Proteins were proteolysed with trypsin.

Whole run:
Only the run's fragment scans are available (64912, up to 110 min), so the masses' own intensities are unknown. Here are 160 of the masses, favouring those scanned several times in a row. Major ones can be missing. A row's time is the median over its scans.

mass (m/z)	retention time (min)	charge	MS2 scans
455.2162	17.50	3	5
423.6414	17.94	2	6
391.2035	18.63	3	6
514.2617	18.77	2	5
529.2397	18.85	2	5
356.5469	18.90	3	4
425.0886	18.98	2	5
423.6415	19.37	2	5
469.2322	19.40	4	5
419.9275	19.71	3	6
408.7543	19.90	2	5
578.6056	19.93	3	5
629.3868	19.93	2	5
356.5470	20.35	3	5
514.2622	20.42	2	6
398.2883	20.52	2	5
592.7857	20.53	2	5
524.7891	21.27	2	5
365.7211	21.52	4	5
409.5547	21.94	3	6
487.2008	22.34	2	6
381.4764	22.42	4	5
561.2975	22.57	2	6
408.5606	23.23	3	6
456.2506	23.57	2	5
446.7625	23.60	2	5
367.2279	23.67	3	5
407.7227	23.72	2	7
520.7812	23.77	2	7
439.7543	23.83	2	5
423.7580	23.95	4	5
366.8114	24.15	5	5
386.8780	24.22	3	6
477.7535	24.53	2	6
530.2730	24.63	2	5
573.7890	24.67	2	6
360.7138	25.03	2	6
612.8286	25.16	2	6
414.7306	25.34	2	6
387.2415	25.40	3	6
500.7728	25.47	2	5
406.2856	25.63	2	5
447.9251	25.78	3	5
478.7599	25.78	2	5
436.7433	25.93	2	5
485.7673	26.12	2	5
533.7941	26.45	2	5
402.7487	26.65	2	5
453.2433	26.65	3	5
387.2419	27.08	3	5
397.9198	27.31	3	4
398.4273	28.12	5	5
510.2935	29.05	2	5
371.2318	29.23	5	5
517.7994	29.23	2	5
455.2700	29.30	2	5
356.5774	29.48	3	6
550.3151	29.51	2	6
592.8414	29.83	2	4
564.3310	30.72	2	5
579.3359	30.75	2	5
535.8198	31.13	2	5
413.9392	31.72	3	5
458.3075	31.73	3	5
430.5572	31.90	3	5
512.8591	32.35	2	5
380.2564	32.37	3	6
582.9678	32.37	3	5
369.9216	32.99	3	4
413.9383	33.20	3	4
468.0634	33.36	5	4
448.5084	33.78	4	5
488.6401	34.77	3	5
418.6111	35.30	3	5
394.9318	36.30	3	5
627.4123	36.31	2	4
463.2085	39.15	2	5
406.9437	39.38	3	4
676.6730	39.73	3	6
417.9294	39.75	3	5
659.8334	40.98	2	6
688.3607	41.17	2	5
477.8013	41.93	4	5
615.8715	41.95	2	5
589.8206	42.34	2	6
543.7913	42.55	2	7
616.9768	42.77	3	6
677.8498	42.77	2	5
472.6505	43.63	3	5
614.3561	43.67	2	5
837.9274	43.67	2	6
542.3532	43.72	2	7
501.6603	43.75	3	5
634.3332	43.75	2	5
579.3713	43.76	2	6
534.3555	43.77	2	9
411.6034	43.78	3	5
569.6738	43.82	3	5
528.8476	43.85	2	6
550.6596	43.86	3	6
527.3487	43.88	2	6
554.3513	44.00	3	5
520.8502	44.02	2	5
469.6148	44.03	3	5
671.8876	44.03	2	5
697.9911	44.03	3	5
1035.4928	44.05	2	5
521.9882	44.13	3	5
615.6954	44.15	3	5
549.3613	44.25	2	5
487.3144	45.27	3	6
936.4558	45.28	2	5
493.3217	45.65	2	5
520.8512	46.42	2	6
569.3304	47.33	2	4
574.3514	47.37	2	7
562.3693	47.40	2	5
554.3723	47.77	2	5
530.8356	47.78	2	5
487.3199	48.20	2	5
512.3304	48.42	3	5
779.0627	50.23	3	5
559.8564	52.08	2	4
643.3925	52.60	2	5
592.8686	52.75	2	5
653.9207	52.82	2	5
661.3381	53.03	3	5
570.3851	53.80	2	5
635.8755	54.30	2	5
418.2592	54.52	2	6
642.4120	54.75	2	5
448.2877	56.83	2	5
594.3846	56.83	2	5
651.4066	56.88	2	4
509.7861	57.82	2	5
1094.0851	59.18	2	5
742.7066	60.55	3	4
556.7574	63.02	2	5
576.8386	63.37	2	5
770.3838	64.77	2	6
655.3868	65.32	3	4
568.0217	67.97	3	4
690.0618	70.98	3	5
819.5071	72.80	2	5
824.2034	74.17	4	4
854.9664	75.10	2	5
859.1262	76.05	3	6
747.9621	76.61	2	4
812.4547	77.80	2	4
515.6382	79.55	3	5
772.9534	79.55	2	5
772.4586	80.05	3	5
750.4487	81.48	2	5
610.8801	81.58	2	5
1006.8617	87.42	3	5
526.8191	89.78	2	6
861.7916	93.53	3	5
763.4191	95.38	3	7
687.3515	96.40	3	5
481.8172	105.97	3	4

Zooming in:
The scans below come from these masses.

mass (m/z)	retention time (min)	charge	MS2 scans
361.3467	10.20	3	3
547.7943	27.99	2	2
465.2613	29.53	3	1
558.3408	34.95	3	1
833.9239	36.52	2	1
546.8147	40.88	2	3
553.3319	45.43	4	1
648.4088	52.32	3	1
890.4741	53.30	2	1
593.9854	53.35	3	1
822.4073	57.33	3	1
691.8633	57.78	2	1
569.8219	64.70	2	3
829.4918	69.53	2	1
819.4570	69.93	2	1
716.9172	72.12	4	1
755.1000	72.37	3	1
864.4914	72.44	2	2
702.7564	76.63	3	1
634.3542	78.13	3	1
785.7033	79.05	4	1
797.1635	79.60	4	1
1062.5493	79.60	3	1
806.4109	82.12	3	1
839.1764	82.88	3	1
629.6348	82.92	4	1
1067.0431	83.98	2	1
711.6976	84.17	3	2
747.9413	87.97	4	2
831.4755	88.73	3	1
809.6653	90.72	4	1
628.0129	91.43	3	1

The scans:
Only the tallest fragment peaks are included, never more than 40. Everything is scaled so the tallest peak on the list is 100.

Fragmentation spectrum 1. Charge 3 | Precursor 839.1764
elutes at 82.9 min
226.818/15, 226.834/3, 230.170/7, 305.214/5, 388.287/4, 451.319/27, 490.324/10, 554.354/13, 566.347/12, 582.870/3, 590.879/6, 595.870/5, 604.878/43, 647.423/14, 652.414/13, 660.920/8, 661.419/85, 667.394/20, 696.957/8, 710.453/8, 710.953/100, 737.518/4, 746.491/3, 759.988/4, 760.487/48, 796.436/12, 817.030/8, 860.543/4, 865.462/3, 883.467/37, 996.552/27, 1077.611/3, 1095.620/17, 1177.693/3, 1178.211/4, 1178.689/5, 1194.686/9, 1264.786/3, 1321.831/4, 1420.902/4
Rank 1: (+304.21)-K(+304.21)LEQTLVVLSETDK(+304.21)
Chance of being right: 0.99
Not ruled out: n/a
Assignments: tag ion at 305.214; y1 at 451.319; b3++ at 490.324; b4++ at 554.354; y2 at 566.347; b5-H2O++ at 595.870; b5++ at 604.878; b6-H2O++ at 652.414; b6++ at 661.419; y3 at 667.394; b7++ at 710.953; b1 at 737.518; b8++ at 760.487; y4 at 796.436; b9++ at 817.030; b10++ at 860.543; y5-H2O at 865.462; y5 at 883.467; y6 at 996.552; y7-H2O at 1077.611; y7 at 1095.620; y8 at 1194.686; b6 at 1321.831; b7 at 1420.902

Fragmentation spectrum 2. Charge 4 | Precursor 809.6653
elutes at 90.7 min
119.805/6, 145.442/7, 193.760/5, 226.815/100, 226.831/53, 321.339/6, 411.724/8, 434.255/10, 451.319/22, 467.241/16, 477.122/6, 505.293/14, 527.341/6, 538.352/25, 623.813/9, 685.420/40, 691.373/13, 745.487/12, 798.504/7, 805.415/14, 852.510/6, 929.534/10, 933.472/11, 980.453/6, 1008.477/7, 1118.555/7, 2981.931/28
Rank 1: (+304.21)-EAWNQANQSGAM(+15.99)GDLTALQMIFSK(+304.21)
Chance of being right: 0.80
Not ruled out: (+304.21)-EAWNQANQSGAMGDLTALQM(+15.99)IFSK(+304.21) [0.10]
The fragments leave the site open.
Assignments for the leading candidate: b1 at 434.255; y1 at 451.319; b2 at 505.293; y2 at 538.352; y3 at 685.420; b3 at 691.373; y4 at 798.504; b4 at 805.415; b5 at 933.472; b7 at 1118.555

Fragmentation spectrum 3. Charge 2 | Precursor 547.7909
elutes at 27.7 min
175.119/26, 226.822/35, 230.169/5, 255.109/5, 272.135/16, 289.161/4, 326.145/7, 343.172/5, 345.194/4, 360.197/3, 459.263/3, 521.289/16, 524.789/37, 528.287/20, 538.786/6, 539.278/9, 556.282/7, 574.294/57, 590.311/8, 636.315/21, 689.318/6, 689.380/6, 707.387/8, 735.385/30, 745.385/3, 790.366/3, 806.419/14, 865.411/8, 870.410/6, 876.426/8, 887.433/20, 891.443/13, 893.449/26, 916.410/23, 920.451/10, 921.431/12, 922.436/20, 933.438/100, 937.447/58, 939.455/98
Rank 1: (+304.21)-TDS(+27.99)VANR
Chance of being right: 0.90
Not ruled out: n/a
Assignments: y1 at 175.119; y2-NH3 at 272.135; y2 at 289.161; y3-NH3 at 343.172; y3 at 360.197; y4 at 459.263; b2 at 521.289; precursor-H2O++ at 538.786; precursor-NH3++ at 539.278; y5-H2O at 556.282; y5 at 574.294; b3 at 636.315; y6 at 689.318; a4 at 707.387; b4 at 735.385; b5 at 806.419; b6 at 920.451

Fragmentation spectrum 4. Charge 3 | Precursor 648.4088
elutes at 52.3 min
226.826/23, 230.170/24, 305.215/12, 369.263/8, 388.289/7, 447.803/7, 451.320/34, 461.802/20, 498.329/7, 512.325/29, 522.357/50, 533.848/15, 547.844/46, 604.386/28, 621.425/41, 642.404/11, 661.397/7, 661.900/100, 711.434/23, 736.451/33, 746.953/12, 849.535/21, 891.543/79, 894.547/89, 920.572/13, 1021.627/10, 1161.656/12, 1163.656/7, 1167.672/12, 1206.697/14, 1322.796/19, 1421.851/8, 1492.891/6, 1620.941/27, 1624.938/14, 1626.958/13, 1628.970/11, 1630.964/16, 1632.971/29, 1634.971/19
Rank 1: (+304.21)-K(+304.21)GQTALDVAK(+304.21)
Chance of being right: 0.99
Not ruled out: n/a
Assignments: tag ion at 305.215; b1++ at 369.263; y1 at 451.320; b3++ at 461.802; b4++ at 512.325; y2 at 522.357; b5++ at 547.844; b6++ at 604.386; y3 at 621.425; precursor-H2O+++ at 642.404; b7++ at 661.900; b8++ at 711.434; y4 at 736.451; b9++ at 746.953; y5 at 849.535; y6 at 920.572; y7 at 1021.627; y9 at 1206.697; b7 at 1322.796; b8 at 1421.851; b9 at 1492.891

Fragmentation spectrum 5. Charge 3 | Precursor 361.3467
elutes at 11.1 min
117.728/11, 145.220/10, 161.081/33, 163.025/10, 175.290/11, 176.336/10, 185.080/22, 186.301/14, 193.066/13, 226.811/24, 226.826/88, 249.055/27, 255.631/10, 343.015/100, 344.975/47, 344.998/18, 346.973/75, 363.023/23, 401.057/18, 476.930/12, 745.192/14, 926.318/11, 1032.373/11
Rank 1: none found

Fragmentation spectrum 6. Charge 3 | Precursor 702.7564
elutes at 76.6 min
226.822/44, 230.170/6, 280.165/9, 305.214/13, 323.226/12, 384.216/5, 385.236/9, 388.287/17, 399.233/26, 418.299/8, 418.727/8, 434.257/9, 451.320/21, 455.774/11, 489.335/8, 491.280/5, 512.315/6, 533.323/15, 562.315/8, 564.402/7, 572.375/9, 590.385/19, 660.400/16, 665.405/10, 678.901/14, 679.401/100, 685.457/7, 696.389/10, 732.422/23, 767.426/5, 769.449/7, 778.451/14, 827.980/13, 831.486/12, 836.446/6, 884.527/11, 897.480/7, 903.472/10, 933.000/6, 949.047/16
Rank 1: (+304.21)-GLNAHILVQEYIK(+304.21)
Chance of being right: 0.98
Not ruled out: n/a
Assignments: tag ion at 305.214; b5++ at 399.233; y1 at 451.320; b6++ at 455.774; b7++ at 512.315; y2 at 564.402; b4 at 660.400

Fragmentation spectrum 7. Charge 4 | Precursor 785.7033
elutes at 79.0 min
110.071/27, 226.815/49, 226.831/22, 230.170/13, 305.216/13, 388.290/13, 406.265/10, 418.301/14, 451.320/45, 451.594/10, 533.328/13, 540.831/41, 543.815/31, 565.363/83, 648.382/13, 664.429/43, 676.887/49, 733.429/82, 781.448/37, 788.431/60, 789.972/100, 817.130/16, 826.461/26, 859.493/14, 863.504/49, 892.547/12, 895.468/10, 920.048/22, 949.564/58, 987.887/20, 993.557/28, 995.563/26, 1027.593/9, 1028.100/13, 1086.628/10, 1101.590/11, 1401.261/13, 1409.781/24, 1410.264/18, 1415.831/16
Rank 1: (+304.21)-LDK(+304.21)DSQGLIFLTNHGDLVNK(+304.21)
Chance of being right: 0.99
Not ruled out: n/a
Assignments: imm(H) at 110.071; tag ion at 305.216; b1 at 418.301; y1 at 451.320; b2 at 533.328; b4++ at 540.831; y7++ at 543.815; y2 at 565.363; b6++ at 648.382; y3 at 664.429; b7++ at 676.887; b8++ at 733.429; b16+++ at 788.431; b9++ at 789.972; b10++ at 863.504; y5 at 892.547; b11++ at 920.048; y6 at 949.564; b13++ at 1027.593; b13++ isotope at 1028.100; y7 at 1086.628

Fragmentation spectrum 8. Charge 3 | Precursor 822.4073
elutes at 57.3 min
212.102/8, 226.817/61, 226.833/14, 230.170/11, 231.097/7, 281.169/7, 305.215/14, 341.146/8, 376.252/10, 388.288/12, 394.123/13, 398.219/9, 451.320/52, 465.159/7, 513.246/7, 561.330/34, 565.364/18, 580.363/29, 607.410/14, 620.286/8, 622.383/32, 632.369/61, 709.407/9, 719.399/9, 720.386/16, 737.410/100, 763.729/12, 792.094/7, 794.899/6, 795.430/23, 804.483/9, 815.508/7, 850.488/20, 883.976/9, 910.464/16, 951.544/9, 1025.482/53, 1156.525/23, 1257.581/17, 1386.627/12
Rank 1: (+304.21)-AGQAYDDMTEQTIN(+0.98)GNK(+304.21)
Chance of being right: 0.99
Not ruled out: n/a
Assignments: internal TE at 231.097; tag ion at 305.215; b1 at 376.252; internal YDD at 394.123; y1 at 451.320; internal AYDD at 465.159; b3 at 561.330; y2 at 565.364; y3 at 622.383; b4 at 632.369; y4-H2O at 719.399; y4-NH3 at 720.386; y4 at 737.410; b5 at 795.430; y5 at 850.488; b6 at 910.464; y6 at 951.544; b7 at 1025.482; b8 at 1156.525; b9 at 1257.581; b10 at 1386.627

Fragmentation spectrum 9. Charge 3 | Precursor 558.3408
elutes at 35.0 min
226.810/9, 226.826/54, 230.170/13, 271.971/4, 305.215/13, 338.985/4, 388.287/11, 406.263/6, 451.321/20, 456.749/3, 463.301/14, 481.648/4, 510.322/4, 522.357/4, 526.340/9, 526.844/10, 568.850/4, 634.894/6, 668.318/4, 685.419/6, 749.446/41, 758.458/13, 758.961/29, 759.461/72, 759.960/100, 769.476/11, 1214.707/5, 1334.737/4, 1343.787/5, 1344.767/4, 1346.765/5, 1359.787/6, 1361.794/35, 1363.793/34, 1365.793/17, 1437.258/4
Rank 1: no confident match

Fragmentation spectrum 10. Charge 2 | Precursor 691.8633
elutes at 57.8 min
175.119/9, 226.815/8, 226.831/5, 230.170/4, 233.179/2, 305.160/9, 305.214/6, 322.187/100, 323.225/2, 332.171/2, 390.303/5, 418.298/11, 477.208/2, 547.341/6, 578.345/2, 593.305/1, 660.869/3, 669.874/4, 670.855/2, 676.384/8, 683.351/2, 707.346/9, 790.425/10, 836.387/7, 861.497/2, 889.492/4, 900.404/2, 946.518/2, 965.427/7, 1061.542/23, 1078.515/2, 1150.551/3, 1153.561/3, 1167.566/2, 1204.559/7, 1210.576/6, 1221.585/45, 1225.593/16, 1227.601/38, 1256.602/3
Rank 1: (+304.21)-IEENVGDFR
Chance of being right: 0.99
Not ruled out: n/a
Assignments: y1 at 175.119; y2-NH3 at 305.160; tag ion at 305.214; y2 at 322.187; a1 at 390.303; b1 at 418.298; y4-NH3 at 477.208; b2 at 547.341; y5 at 593.305; b3 at 676.384; precursor-NH3++ at 683.351; y6 at 707.346; b4 at 790.425; y7 at 836.387; a5 at 861.497; b5 at 889.492; b6 at 946.518; y8 at 965.427; b7 at 1061.542

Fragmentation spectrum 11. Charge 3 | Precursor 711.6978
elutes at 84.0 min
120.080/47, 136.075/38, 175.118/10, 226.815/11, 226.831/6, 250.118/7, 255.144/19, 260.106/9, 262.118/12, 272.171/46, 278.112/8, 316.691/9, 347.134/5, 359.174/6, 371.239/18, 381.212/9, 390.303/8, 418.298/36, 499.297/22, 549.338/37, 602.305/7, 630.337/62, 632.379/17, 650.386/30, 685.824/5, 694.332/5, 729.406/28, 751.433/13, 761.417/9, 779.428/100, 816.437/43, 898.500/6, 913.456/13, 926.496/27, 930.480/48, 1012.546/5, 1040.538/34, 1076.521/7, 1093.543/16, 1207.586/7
Rank 1: (+304.21)-LMTEFNYNSVMQVPR
Chance of being right: 0.99
Not ruled out: n/a
Assignments: imm(F) at 120.080; imm(Y) at 136.075; y1 at 175.118; internal NY-CO at 250.118; y2-NH3 at 255.144; internal MQ at 260.106; internal FN at 262.118; y2 at 272.171; internal NY at 278.112; internal VMQ at 359.174; y3 at 371.239; a1 at 390.303; b1 at 418.298; y4 at 499.297; b2 at 549.338; y5 at 630.337; b3-H2O at 632.379; b3 at 650.386; y6 at 729.406; a4 at 751.433; b4-H2O at 761.417; b4 at 779.428; y7 at 816.437; a5 at 898.500; y8-NH3 at 913.456; b5 at 926.496; y8 at 930.480; a6 at 1012.546; b6 at 1040.538; y9-NH3 at 1076.521; y9 at 1093.543; y10 at 1207.586

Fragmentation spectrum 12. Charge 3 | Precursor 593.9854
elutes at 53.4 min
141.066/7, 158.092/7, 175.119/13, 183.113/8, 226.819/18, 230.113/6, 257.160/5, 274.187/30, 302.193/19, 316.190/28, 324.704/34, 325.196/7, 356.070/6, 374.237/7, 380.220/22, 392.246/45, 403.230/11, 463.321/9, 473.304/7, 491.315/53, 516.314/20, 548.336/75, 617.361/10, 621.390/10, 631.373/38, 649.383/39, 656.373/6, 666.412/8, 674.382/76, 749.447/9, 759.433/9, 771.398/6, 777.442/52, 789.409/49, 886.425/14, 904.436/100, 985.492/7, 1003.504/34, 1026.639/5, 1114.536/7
Rank 1: (+304.21)-SVGTQVDDGTLEVR
Chance of being right: 0.99
Not ruled out: n/a
Assignments: y1-NH3 at 158.092; y1 at 175.119; internal TQ at 230.113; y2-NH3 at 257.160; y2 at 274.187; b1 at 392.246; y3 at 403.230; a2 at 463.321; b2-H2O at 473.304; b2 at 491.315; y4 at 516.314; b3 at 548.336; y5 at 617.361; a4 at 621.390; b4-H2O at 631.373; b4 at 649.383; y6-H2O at 656.373; y6 at 674.382; a5 at 749.447; b5-H2O at 759.433; y7-H2O at 771.398; b5 at 777.442; y7 at 789.409; y8-H2O at 886.425; y8 at 904.436; y9-H2O at 985.492; y9 at 1003.504; y10-NH3 at 1114.536

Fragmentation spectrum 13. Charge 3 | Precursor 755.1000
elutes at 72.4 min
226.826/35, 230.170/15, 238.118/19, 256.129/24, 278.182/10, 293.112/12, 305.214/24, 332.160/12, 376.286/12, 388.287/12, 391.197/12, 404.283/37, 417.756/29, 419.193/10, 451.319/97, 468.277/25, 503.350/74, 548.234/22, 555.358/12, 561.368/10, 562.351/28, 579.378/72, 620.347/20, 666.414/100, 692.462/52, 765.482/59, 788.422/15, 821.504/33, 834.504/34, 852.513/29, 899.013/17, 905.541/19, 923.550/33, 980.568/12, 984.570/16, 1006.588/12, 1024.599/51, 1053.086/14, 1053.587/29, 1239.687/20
Rank 1: (+304.21)-VVYVSATPGTYELQK(+304.21)
Chance of being right: 0.99
Not ruled out: n/a
Assignments: internal TPG-H2O at 238.118; internal TPG at 256.129; internal YE at 293.112; tag ion at 305.214; a1 at 376.286; b1 at 404.283; internal PGTY at 419.193; y1 at 451.319; b2 at 503.350; internal PGTYE at 548.234; y2-H2O at 561.368; y2-NH3 at 562.351; y2 at 579.378; y8++ at 620.347; b3 at 666.414; y3 at 692.462; b4 at 765.482; y4 at 821.504; b5-H2O at 834.504; b5 at 852.513; b6-H2O at 905.541; b6 at 923.550; y5 at 984.570; b7-H2O at 1006.588; b7 at 1024.599; y8 at 1239.687

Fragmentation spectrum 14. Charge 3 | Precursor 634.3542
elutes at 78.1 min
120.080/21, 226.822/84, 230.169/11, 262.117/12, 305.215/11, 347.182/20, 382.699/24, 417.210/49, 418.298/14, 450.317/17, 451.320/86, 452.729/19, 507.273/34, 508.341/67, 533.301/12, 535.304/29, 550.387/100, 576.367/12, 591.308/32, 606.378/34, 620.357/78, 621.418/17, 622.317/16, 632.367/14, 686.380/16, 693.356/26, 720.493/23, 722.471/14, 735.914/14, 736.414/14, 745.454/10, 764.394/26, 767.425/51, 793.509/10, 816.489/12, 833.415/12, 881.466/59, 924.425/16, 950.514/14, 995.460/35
Rank 1: (+304.21)-MGEAAC(+57.02)AIATLGK(+304.21)
Chance of being right: 0.99
Not ruled out: n/a
Assignments: tag ion at 305.215; y1 at 451.320; y2 at 508.341; y3 at 621.418; b3 at 622.317; b4 at 693.356; y4 at 722.471; b5 at 764.394; y5 at 793.509; b6 at 924.425; b7 at 995.460

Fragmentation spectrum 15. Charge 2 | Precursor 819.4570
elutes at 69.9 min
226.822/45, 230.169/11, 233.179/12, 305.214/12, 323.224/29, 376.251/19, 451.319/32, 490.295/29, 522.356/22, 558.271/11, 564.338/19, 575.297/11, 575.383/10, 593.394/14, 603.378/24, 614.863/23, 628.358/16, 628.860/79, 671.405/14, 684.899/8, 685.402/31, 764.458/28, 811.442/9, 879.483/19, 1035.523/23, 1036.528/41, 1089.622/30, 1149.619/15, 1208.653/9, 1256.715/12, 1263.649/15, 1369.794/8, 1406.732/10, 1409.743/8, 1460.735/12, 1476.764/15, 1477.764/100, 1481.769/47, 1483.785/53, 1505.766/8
Rank 1: (+304.21)-ANLPLSYPMTAR
Chance of being right: 0.90
Not ruled out: n/a
Assignments: tag ion at 305.214; b1 at 376.251; b2 at 490.295; y5-NH3 at 558.271; y5 at 575.297; a3 at 575.383; b3 at 603.378; y9 at 1035.523

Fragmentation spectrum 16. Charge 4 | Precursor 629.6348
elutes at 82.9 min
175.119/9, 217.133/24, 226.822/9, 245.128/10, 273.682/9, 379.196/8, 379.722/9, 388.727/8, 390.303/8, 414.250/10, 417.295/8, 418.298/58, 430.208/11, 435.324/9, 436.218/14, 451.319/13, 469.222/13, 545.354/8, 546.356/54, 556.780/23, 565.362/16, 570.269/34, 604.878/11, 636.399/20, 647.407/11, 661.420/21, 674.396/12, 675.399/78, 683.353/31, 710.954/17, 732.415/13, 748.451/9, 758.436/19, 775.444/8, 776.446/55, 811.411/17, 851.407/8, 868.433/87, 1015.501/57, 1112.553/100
Same neutral mass as scan 1, in a different charge state and at about the same time. The peaks in common include that scan's b5++, b6++, b7++ and y1.
Rank 1: (+304.21)-K(+304.21)LEQTLVVLSETDK(+304.21)
Chance of being right: 0.90
Not ruled out: n/a
Assignments: b2-NH3++ at 417.295; y1 at 451.319; b4-H2O++ at 545.354; b5++ at 604.878; b6++ at 661.420; b7++ at 710.954
Probable co-eluting peptide: (+304.21)-LQETPFGQLTYMR, charge 3, m/z 630.00; its peaks: y1 at 175.119; y3 at 469.222; b2 at 546.356; y4 at 570.269; b3 at 675.399; y5 at 683.353; b4 at 776.446; y6 at 811.411; y7 at 868.433; y8 at 1015.501; y9 at 1112.553

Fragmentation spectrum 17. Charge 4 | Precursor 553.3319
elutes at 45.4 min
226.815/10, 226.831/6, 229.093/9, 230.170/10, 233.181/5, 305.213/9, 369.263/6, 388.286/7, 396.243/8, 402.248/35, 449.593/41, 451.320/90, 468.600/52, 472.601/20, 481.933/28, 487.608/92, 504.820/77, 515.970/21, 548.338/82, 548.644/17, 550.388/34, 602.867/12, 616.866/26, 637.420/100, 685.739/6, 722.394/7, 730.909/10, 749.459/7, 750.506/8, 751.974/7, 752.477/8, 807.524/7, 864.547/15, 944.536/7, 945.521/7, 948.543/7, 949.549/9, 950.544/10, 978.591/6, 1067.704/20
Rank 1: (+304.21)-K(+304.21)VGDSHNGGISVK(+304.21)
Chance of being right: 0.99
Not ruled out: n/a
Assignments: internal NGG at 229.093; tag ion at 305.213; b1++ at 369.263; b7+++ at 449.593; y1 at 451.320; b8+++ at 468.600; b9+++ at 487.608; b4++ at 504.820; b5++ at 548.338; y2 at 550.388; b6++ at 616.866; y3 at 637.420; b9-NH3++ at 722.394; b9++ at 730.909; y4 at 750.506; y5 at 807.524; y6 at 864.547; y7 at 978.591

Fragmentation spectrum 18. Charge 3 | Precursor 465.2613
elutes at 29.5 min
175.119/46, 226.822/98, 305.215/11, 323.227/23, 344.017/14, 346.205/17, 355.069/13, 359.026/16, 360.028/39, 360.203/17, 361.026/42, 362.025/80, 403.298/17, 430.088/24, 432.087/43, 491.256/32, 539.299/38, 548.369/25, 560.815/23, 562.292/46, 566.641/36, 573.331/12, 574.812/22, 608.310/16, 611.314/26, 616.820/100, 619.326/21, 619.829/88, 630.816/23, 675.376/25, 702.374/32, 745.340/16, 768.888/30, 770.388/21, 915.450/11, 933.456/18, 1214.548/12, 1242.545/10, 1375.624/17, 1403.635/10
Rank 1: (+304.21)-REELASSAAR
Chance of being right: 0.99
Not ruled out: n/a
Assignments: y1 at 175.119; tag ion at 305.215; b3++ at 360.203; y5 at 491.256; b7++ at 539.299; y6 at 562.292; b2-NH3 at 573.331; b8++ at 574.812; y7 at 675.376; b3-NH3 at 702.374; y9-H2O at 915.450; y9 at 933.456

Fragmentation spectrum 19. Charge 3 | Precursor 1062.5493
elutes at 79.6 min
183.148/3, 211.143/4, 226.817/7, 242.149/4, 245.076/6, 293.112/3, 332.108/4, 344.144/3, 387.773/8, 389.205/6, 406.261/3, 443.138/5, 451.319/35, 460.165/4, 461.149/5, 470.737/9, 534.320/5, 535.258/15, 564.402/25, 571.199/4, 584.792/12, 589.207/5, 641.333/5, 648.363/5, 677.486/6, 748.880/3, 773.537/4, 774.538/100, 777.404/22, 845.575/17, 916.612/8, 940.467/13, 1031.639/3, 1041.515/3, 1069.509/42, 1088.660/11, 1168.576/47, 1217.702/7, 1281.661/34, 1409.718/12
Rank 1: (+304.21)-TQNEYEVIQSEDEVEGDAAPLLK(+304.21)
Chance of being right: 0.99
Not ruled out: n/a
Assignments: internal PL-CO at 183.148; internal PL at 211.143; internal IQ at 242.149; internal ED at 245.076; internal EY at 293.112; internal SED at 332.108; internal DEV at 344.144; y4++ at 387.773; b1 at 406.261; y1 at 451.319; internal QSED at 460.165; internal SEDE at 461.149; b2 at 534.320; y2 at 564.402; b3 at 648.363; y3 at 677.486; y4 at 774.538; b4 at 777.404; y5 at 845.575; y6 at 916.612; b5 at 940.467; y7 at 1031.639; a6 at 1041.515; b6 at 1069.509; y8 at 1088.660; b7 at 1168.576; y9 at 1217.702; b8 at 1281.661; b9 at 1409.718

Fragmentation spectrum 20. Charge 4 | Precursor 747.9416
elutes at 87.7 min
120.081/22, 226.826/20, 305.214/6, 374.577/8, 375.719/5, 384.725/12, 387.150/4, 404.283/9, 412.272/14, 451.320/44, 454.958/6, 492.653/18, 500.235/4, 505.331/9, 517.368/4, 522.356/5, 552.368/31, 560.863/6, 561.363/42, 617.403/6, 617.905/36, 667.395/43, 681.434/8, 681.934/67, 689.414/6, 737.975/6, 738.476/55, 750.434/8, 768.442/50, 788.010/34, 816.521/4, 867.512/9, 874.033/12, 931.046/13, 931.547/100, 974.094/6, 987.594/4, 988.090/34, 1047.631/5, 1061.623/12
Rank 1: (+304.21)-VLGDK(+304.21)IQLVGDDLFVTN(+0.98)TK(+304.21)
Chance of being right: 0.99
Not ruled out: n/a
Assignments: imm(F) at 120.081; tag ion at 305.214; y4-H2O++ at 375.719; y4++ at 384.725; internal VGDD at 387.150; b1 at 404.283; y1 at 451.320; b2 at 517.368; y2 at 552.368; b5++ at 561.363; b6++ at 617.905; y3 at 667.395; b7++ at 681.934; b4 at 689.414; b8++ at 738.476; y4-H2O at 750.434; y4 at 768.442; b9++ at 788.010; b10++ at 816.521; y5 at 867.512; b11++ at 874.033; b12++ at 931.547; b13++ at 988.090; b14++ at 1061.623

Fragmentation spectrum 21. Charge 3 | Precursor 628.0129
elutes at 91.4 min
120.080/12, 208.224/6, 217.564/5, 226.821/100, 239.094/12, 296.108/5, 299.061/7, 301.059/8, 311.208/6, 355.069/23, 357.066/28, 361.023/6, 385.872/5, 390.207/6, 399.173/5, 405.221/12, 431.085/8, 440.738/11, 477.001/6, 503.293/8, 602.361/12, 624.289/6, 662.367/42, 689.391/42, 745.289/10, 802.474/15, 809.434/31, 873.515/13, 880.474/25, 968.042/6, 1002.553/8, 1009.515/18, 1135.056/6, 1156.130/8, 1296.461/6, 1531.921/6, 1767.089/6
Rank 1: (+304.21)-LEDFAEALSVIQSR
Chance of being right: 0.99
Not ruled out: n/a
Assignments: imm(F) at 120.080; y3 at 390.207; y4 at 503.293; y5 at 602.361; b3 at 662.367; y6 at 689.391; y7 at 802.474; b4 at 809.434; y8 at 873.515; b5 at 880.474; y9 at 1002.553; b6 at 1009.515

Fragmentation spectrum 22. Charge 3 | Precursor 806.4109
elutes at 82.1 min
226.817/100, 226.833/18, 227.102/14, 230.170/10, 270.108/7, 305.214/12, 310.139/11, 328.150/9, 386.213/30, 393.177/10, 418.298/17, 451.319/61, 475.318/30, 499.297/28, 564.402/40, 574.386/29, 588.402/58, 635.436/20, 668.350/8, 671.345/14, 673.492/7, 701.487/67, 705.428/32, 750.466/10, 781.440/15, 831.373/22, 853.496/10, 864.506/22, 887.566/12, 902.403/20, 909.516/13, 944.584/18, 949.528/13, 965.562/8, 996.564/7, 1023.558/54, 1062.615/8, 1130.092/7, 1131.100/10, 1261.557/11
Rank 1: (+304.21)-GLLIWGPDSGSQAC(+57.02)GDIGPGR
Chance of being right: 0.99
Not ruled out: n/a
Assignments: internal GPD at 270.108; tag ion at 305.214; y4 at 386.213; b2 at 475.318; y5 at 499.297; b3 at 588.402; y7 at 671.345; a4 at 673.492; b4 at 701.487; y8 at 831.373; b5 at 887.566; y9 at 902.403; b6 at 944.584; y13 at 1261.557

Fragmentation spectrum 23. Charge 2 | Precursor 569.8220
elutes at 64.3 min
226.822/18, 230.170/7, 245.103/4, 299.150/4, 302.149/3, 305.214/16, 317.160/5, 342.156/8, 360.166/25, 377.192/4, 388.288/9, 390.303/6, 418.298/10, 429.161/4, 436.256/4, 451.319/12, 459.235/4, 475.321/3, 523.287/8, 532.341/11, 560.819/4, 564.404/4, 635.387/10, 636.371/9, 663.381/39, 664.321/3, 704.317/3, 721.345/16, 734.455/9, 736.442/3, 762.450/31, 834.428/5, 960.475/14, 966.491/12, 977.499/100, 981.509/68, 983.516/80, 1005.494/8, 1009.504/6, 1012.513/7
Rank 1: (+304.21)-LGGMVW(+15.99)R
Chance of being right: 0.75
Not ruled out: n/a
Assignments: tag ion at 305.214; y2-NH3 at 360.166; y2 at 377.192; a1 at 390.303; b1 at 418.298; y3-NH3 at 459.235; b2 at 475.321; b3 at 532.341; precursor-H2O++ at 560.819; a4 at 635.387; b4 at 663.381; y5 at 664.321; y6-NH3 at 704.317; y6 at 721.345; a5 at 734.455; b5 at 762.450

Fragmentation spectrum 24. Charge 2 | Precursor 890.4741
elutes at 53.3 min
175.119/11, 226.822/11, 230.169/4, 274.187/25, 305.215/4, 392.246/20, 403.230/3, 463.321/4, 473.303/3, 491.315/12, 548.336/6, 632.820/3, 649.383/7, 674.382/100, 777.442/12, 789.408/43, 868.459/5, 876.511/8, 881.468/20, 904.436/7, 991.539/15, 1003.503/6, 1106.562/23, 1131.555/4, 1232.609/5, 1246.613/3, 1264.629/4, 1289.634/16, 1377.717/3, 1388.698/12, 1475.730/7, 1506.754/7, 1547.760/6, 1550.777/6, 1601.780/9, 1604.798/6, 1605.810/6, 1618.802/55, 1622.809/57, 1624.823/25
The same neutral mass as scan 12, in a different charge state and at about the same time. Recurring here: that scan's b5, y1, y2, y3, y6, y7, y8 and y9.
Rank 1: (+304.21)-SVGTQVDDGTLEVR
Chance of being right: 0.99
Not ruled out: n/a
Assignments: y1 at 175.119; y2 at 274.187; tag ion at 305.215; b1 at 392.246; y3 at 403.230; a2 at 463.321; b2-H2O at 473.303; b2 at 491.315; b3 at 548.336; b4 at 649.383; y6 at 674.382; b5 at 777.442; y7 at 789.408; b6 at 876.511; precursor-H2O++ at 881.468; y8 at 904.436; b7 at 991.539; y9 at 1003.503; b8 at 1106.562; y10 at 1131.555; y11 at 1232.609; b10-H2O at 1246.613; b10 at 1264.629; y12 at 1289.634; b11 at 1377.717; y13 at 1388.698; b12 at 1506.754

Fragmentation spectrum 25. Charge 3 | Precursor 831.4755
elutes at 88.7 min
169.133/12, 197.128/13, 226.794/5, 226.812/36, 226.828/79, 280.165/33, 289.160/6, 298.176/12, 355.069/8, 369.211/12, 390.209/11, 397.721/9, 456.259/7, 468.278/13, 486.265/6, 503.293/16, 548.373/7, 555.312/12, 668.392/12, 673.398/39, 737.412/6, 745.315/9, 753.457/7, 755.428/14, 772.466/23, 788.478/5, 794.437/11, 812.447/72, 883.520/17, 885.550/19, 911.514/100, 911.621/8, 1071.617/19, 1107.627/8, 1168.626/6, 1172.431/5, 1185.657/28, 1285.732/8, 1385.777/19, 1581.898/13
Rank 1: (+304.21)-YSISGVPVTVNGELVGILTNR
Chance of being right: 0.99
Not ruled out: n/a
Assignments: internal VP-CO at 169.133; internal VP at 197.128; internal PVT-H2O at 280.165; y2 at 289.160; internal PVT at 298.176; y3 at 390.209; b1 at 468.278; y4-NH3 at 486.265; y4 at 503.293; b2 at 555.312; b3 at 668.392; y6 at 673.398; b4-H2O at 737.412; b4 at 755.428; y7 at 772.466; b5-H2O at 794.437; b5 at 812.447; a6 at 883.520; y8 at 885.550; b6 at 911.514; y10 at 1071.617; b8 at 1107.627; y11-NH3 at 1168.626; y11 at 1185.657; y13 at 1385.777; y15 at 1581.898

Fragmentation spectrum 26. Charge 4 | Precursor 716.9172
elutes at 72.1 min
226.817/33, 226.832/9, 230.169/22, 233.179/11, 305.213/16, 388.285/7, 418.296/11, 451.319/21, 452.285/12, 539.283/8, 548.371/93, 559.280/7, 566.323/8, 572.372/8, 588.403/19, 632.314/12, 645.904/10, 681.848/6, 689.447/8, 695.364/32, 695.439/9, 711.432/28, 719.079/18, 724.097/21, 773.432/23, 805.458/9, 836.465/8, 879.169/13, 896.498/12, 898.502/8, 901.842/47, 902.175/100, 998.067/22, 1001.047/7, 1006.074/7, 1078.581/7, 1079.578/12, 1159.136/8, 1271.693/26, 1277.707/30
Rank 1: (+304.21)-FNEPERGEVIVFK(+304.21)YPK(+304.21)
Chance of being right: 0.99
Not ruled out: n/a
Assignments: tag ion at 305.213; y1 at 451.319; b1 at 452.285; b6++ at 539.283; y2 at 548.371; b7-NH3++ at 559.280; b2 at 566.323; y4++ at 572.372; b8++ at 632.314; y5++ at 645.904; b9++ at 681.848; b3 at 695.364; y6++ at 695.439; y3 at 711.432; y13+++ at 724.097; b14++ at 1159.136

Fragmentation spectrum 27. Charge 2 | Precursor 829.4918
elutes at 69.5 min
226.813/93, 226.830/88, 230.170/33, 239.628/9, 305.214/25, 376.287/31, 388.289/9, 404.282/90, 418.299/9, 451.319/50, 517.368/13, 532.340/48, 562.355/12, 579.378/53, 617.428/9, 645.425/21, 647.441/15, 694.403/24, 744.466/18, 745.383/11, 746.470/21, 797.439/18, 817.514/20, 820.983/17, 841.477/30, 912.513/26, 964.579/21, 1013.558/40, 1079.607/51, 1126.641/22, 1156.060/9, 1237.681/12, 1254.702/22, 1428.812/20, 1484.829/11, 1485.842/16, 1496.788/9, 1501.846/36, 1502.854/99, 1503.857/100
Rank 1: (+304.21)-VQLTAFDQK(+304.21)
Chance of being right: 0.99
Not ruled out: n/a
Assignments: tag ion at 305.214; a1 at 376.287; b1 at 404.282; y1 at 451.319; b2 at 532.340; y2-NH3 at 562.355; y2 at 579.378; a3 at 617.428; b3 at 645.425; y3 at 694.403; b4 at 746.470; b5 at 817.514; precursor-NH3++ at 820.983; y4 at 841.477; y5 at 912.513; b6 at 964.579; y6 at 1013.558; b7 at 1079.607; y7 at 1126.641; y8-NH3 at 1237.681; y8 at 1254.702

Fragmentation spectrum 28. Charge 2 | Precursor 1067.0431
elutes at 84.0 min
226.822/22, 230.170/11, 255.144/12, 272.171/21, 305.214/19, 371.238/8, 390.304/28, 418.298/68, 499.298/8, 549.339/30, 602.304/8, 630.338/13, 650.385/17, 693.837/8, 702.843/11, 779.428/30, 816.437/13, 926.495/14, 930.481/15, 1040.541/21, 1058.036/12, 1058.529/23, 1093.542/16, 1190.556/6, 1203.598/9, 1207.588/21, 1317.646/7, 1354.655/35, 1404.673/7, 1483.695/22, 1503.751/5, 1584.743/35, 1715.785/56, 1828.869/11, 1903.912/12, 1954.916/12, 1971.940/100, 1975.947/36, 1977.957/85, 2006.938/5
The same neutral mass as scan 11, in a different charge state and at about the same time. Shared peaks include that scan's y2, y3, y4, y5, y7, y8, y9 and y10.
Rank 1: (+304.21)-LMTEFNYNSVMQVPR
Chance of being right: 0.99
Not ruled out: n/a
Assignments: y2-NH3 at 255.144; y2 at 272.171; tag ion at 305.214; y3 at 371.238; a1 at 390.304; b1 at 418.298; y4 at 499.298; b2 at 549.339; y5 at 630.338; b3 at 650.385; b4 at 779.428; y7 at 816.437; b5 at 926.495; y8 at 930.481; b6 at 1040.541; precursor-H2O++ at 1058.036; precursor-NH3++ at 1058.529; y9 at 1093.542; y10-NH3 at 1190.556; b7 at 1203.598; y10 at 1207.588; b8 at 1317.646; y11 at 1354.655; b9 at 1404.673; y12 at 1483.695; b10 at 1503.751; y13 at 1584.743; y14 at 1715.785

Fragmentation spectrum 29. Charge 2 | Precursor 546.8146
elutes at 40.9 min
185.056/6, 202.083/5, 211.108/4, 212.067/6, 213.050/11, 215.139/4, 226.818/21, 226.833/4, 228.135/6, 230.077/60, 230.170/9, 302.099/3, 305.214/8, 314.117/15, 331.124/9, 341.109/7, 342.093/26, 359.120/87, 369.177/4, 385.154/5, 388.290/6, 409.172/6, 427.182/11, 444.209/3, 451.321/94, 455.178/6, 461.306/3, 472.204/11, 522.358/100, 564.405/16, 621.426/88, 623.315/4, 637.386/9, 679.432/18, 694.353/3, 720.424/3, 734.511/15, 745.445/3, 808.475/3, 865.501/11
Rank 1: DNEIVAK(+304.21)
Chance of being right: 0.98
Not ruled out: n/a
Assignments: a2 at 202.083; b2-H2O at 212.067; b2-NH3 at 213.050; b2 at 230.077; tag ion at 305.214; a3 at 331.124; b3-H2O at 341.109; b3-NH3 at 342.093; b3 at 359.120; a4 at 444.209; y1 at 451.321; b4-NH3 at 455.178; b4 at 472.204; y2 at 522.358; y3 at 621.426; y4 at 734.511

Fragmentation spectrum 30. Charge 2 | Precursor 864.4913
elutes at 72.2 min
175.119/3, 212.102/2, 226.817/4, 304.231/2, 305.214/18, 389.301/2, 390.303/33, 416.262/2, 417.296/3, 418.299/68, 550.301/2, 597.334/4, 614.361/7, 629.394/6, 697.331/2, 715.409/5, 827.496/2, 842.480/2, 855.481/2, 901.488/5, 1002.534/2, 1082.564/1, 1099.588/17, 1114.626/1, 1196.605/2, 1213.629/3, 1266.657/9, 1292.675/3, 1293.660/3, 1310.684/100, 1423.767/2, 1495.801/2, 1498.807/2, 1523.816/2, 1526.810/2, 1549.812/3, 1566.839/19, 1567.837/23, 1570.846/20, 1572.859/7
Rank 1: (+304.21)-IPNPTWTPTAGIR
Chance of being right: 0.99
Not ruled out: n/a
Assignments: y1 at 175.119; internal PN at 212.102; tag ion at 305.214; a1 at 390.303; y4 at 416.262; b1 at 418.299; y10++ at 550.301; y6-NH3 at 597.334; y6 at 614.361; b3 at 629.394; internal PNPTWT at 697.331; y7 at 715.409; b5 at 827.496; precursor-H2O++ at 855.481; y8 at 901.488; y9 at 1002.534; y10-NH3 at 1082.564; y10 at 1099.588; b7 at 1114.626; y11-NH3 at 1196.605; y11 at 1213.629; y12-H2O at 1292.675; y12-NH3 at 1293.660; y12 at 1310.684

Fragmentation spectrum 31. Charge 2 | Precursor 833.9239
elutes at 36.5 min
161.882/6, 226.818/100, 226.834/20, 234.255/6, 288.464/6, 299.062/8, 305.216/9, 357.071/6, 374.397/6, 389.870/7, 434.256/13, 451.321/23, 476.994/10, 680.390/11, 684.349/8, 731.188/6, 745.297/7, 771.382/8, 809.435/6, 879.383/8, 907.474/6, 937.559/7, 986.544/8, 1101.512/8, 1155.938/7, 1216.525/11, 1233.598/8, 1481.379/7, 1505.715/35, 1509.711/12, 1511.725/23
Rank 1: (+304.21)-ESYSSENDK(+304.21)
Chance of being right: 0.99
Not ruled out: n/a
Assignments: tag ion at 305.216; b1 at 434.256; y1 at 451.321; y3 at 680.390; b3 at 684.349; b4 at 771.382; y4 at 809.435; b7 at 1101.512; b8 at 1216.525; y8 at 1233.598

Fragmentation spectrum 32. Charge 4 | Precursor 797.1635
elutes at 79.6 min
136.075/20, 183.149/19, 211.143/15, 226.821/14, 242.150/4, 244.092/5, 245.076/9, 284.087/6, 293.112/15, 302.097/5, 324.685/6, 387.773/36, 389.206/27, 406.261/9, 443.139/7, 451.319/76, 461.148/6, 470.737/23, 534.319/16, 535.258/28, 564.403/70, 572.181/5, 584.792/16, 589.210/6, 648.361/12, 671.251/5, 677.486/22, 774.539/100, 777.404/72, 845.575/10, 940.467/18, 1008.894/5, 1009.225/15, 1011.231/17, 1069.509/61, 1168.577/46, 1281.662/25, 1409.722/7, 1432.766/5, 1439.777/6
The same neutral mass as scan 19, at another charge and at about the same time. The peaks in common include scan 19's b8, b9, y1, y2, y3, y4, y4++ and y5.
Rank 1: (+304.21)-TQNEYEVIQSEDEVEGDAAPLLK(+304.21)
Chance of being right: 0.99
Not ruled out: n/a
Assignments: imm(Y) at 136.075; internal PL-CO at 183.149; internal PL at 211.143; internal IQ at 242.150; internal NE at 244.092; internal ED at 245.076; internal EGD-H2O at 284.087; internal EY at 293.112; internal EGD at 302.097; y4++ at 387.773; b1 at 406.261; y1 at 451.319; internal SEDE at 461.148; b2 at 534.319; y2 at 564.403; b3 at 648.361; y3 at 677.486; y4 at 774.539; b4 at 777.404; y5 at 845.575; b5 at 940.467; b6 at 1069.509; b7 at 1168.577; b8 at 1281.662; b9 at 1409.722

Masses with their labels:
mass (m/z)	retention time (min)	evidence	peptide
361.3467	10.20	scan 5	unassigned
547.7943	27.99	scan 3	(+304.21)-TDS(+27.99)VANR
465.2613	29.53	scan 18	(+304.21)-REELASSAAR
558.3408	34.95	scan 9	unassigned
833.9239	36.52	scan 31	(+304.21)-ESYSSENDK(+304.21)
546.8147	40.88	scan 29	DNEIVAK(+304.21)
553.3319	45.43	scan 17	(+304.21)-K(+304.21)VGDSHNGGISVK(+304.21)
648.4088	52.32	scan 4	(+304.21)-K(+304.21)GQTALDVAK(+304.21)
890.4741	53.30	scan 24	(+304.21)-SVGTQVDDGTLEVR
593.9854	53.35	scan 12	(+304.21)-SVGTQVDDGTLEVR
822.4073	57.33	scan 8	(+304.21)-AGQAYDDMTEQTIN(+0.98)GNK(+304.21)
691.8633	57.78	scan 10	(+304.21)-IEENVGDFR
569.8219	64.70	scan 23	(+304.21)-LGGMVW(+15.99)R (uncertain)
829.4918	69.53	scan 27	(+304.21)-VQLTAFDQK(+304.21)
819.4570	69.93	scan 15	(+304.21)-ANLPLSYPMTAR
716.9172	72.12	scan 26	(+304.21)-FNEPERGEVIVFK(+304.21)YPK(+304.21)
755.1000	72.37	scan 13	(+304.21)-VVYVSATPGTYELQK(+304.21)
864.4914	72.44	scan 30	(+304.21)-IPNPTWTPTAGIR
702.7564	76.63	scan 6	(+304.21)-GLNAHILVQEYIK(+304.21)
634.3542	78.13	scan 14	(+304.21)-MGEAAC(+57.02)AIATLGK(+304.21)
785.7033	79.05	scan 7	(+304.21)-LDK(+304.21)DSQGLIFLTNHGDLVNK(+304.21)
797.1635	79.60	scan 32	(+304.21)-TQNEYEVIQSEDEVEGDAAPLLK(+304.21)
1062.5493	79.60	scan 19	(+304.21)-TQNEYEVIQSEDEVEGDAAPLLK(+304.21)
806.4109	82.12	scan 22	(+304.21)-GLLIWGPDSGSQAC(+57.02)GDIGPGR
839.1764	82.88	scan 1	(+304.21)-K(+304.21)LEQTLVVLSETDK(+304.21)
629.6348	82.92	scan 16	(+304.21)-K(+304.21)LEQTLVVLSETDK(+304.21)
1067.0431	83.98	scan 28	(+304.21)-LMTEFNYNSVMQVPR
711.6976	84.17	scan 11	(+304.21)-LMTEFNYNSVMQVPR
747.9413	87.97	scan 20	(+304.21)-VLGDK(+304.21)IQLVGDDLFVTN(+0.98)TK(+304.21)
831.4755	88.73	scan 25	(+304.21)-YSISGVPVTVNGELVGILTNR
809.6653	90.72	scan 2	(+304.21)-EAWNQANQSGAM(+15.99)GDLTALQMIFSK(+304.21) (site uncertain)
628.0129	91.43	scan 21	(+304.21)-LEDFAEALSVIQSR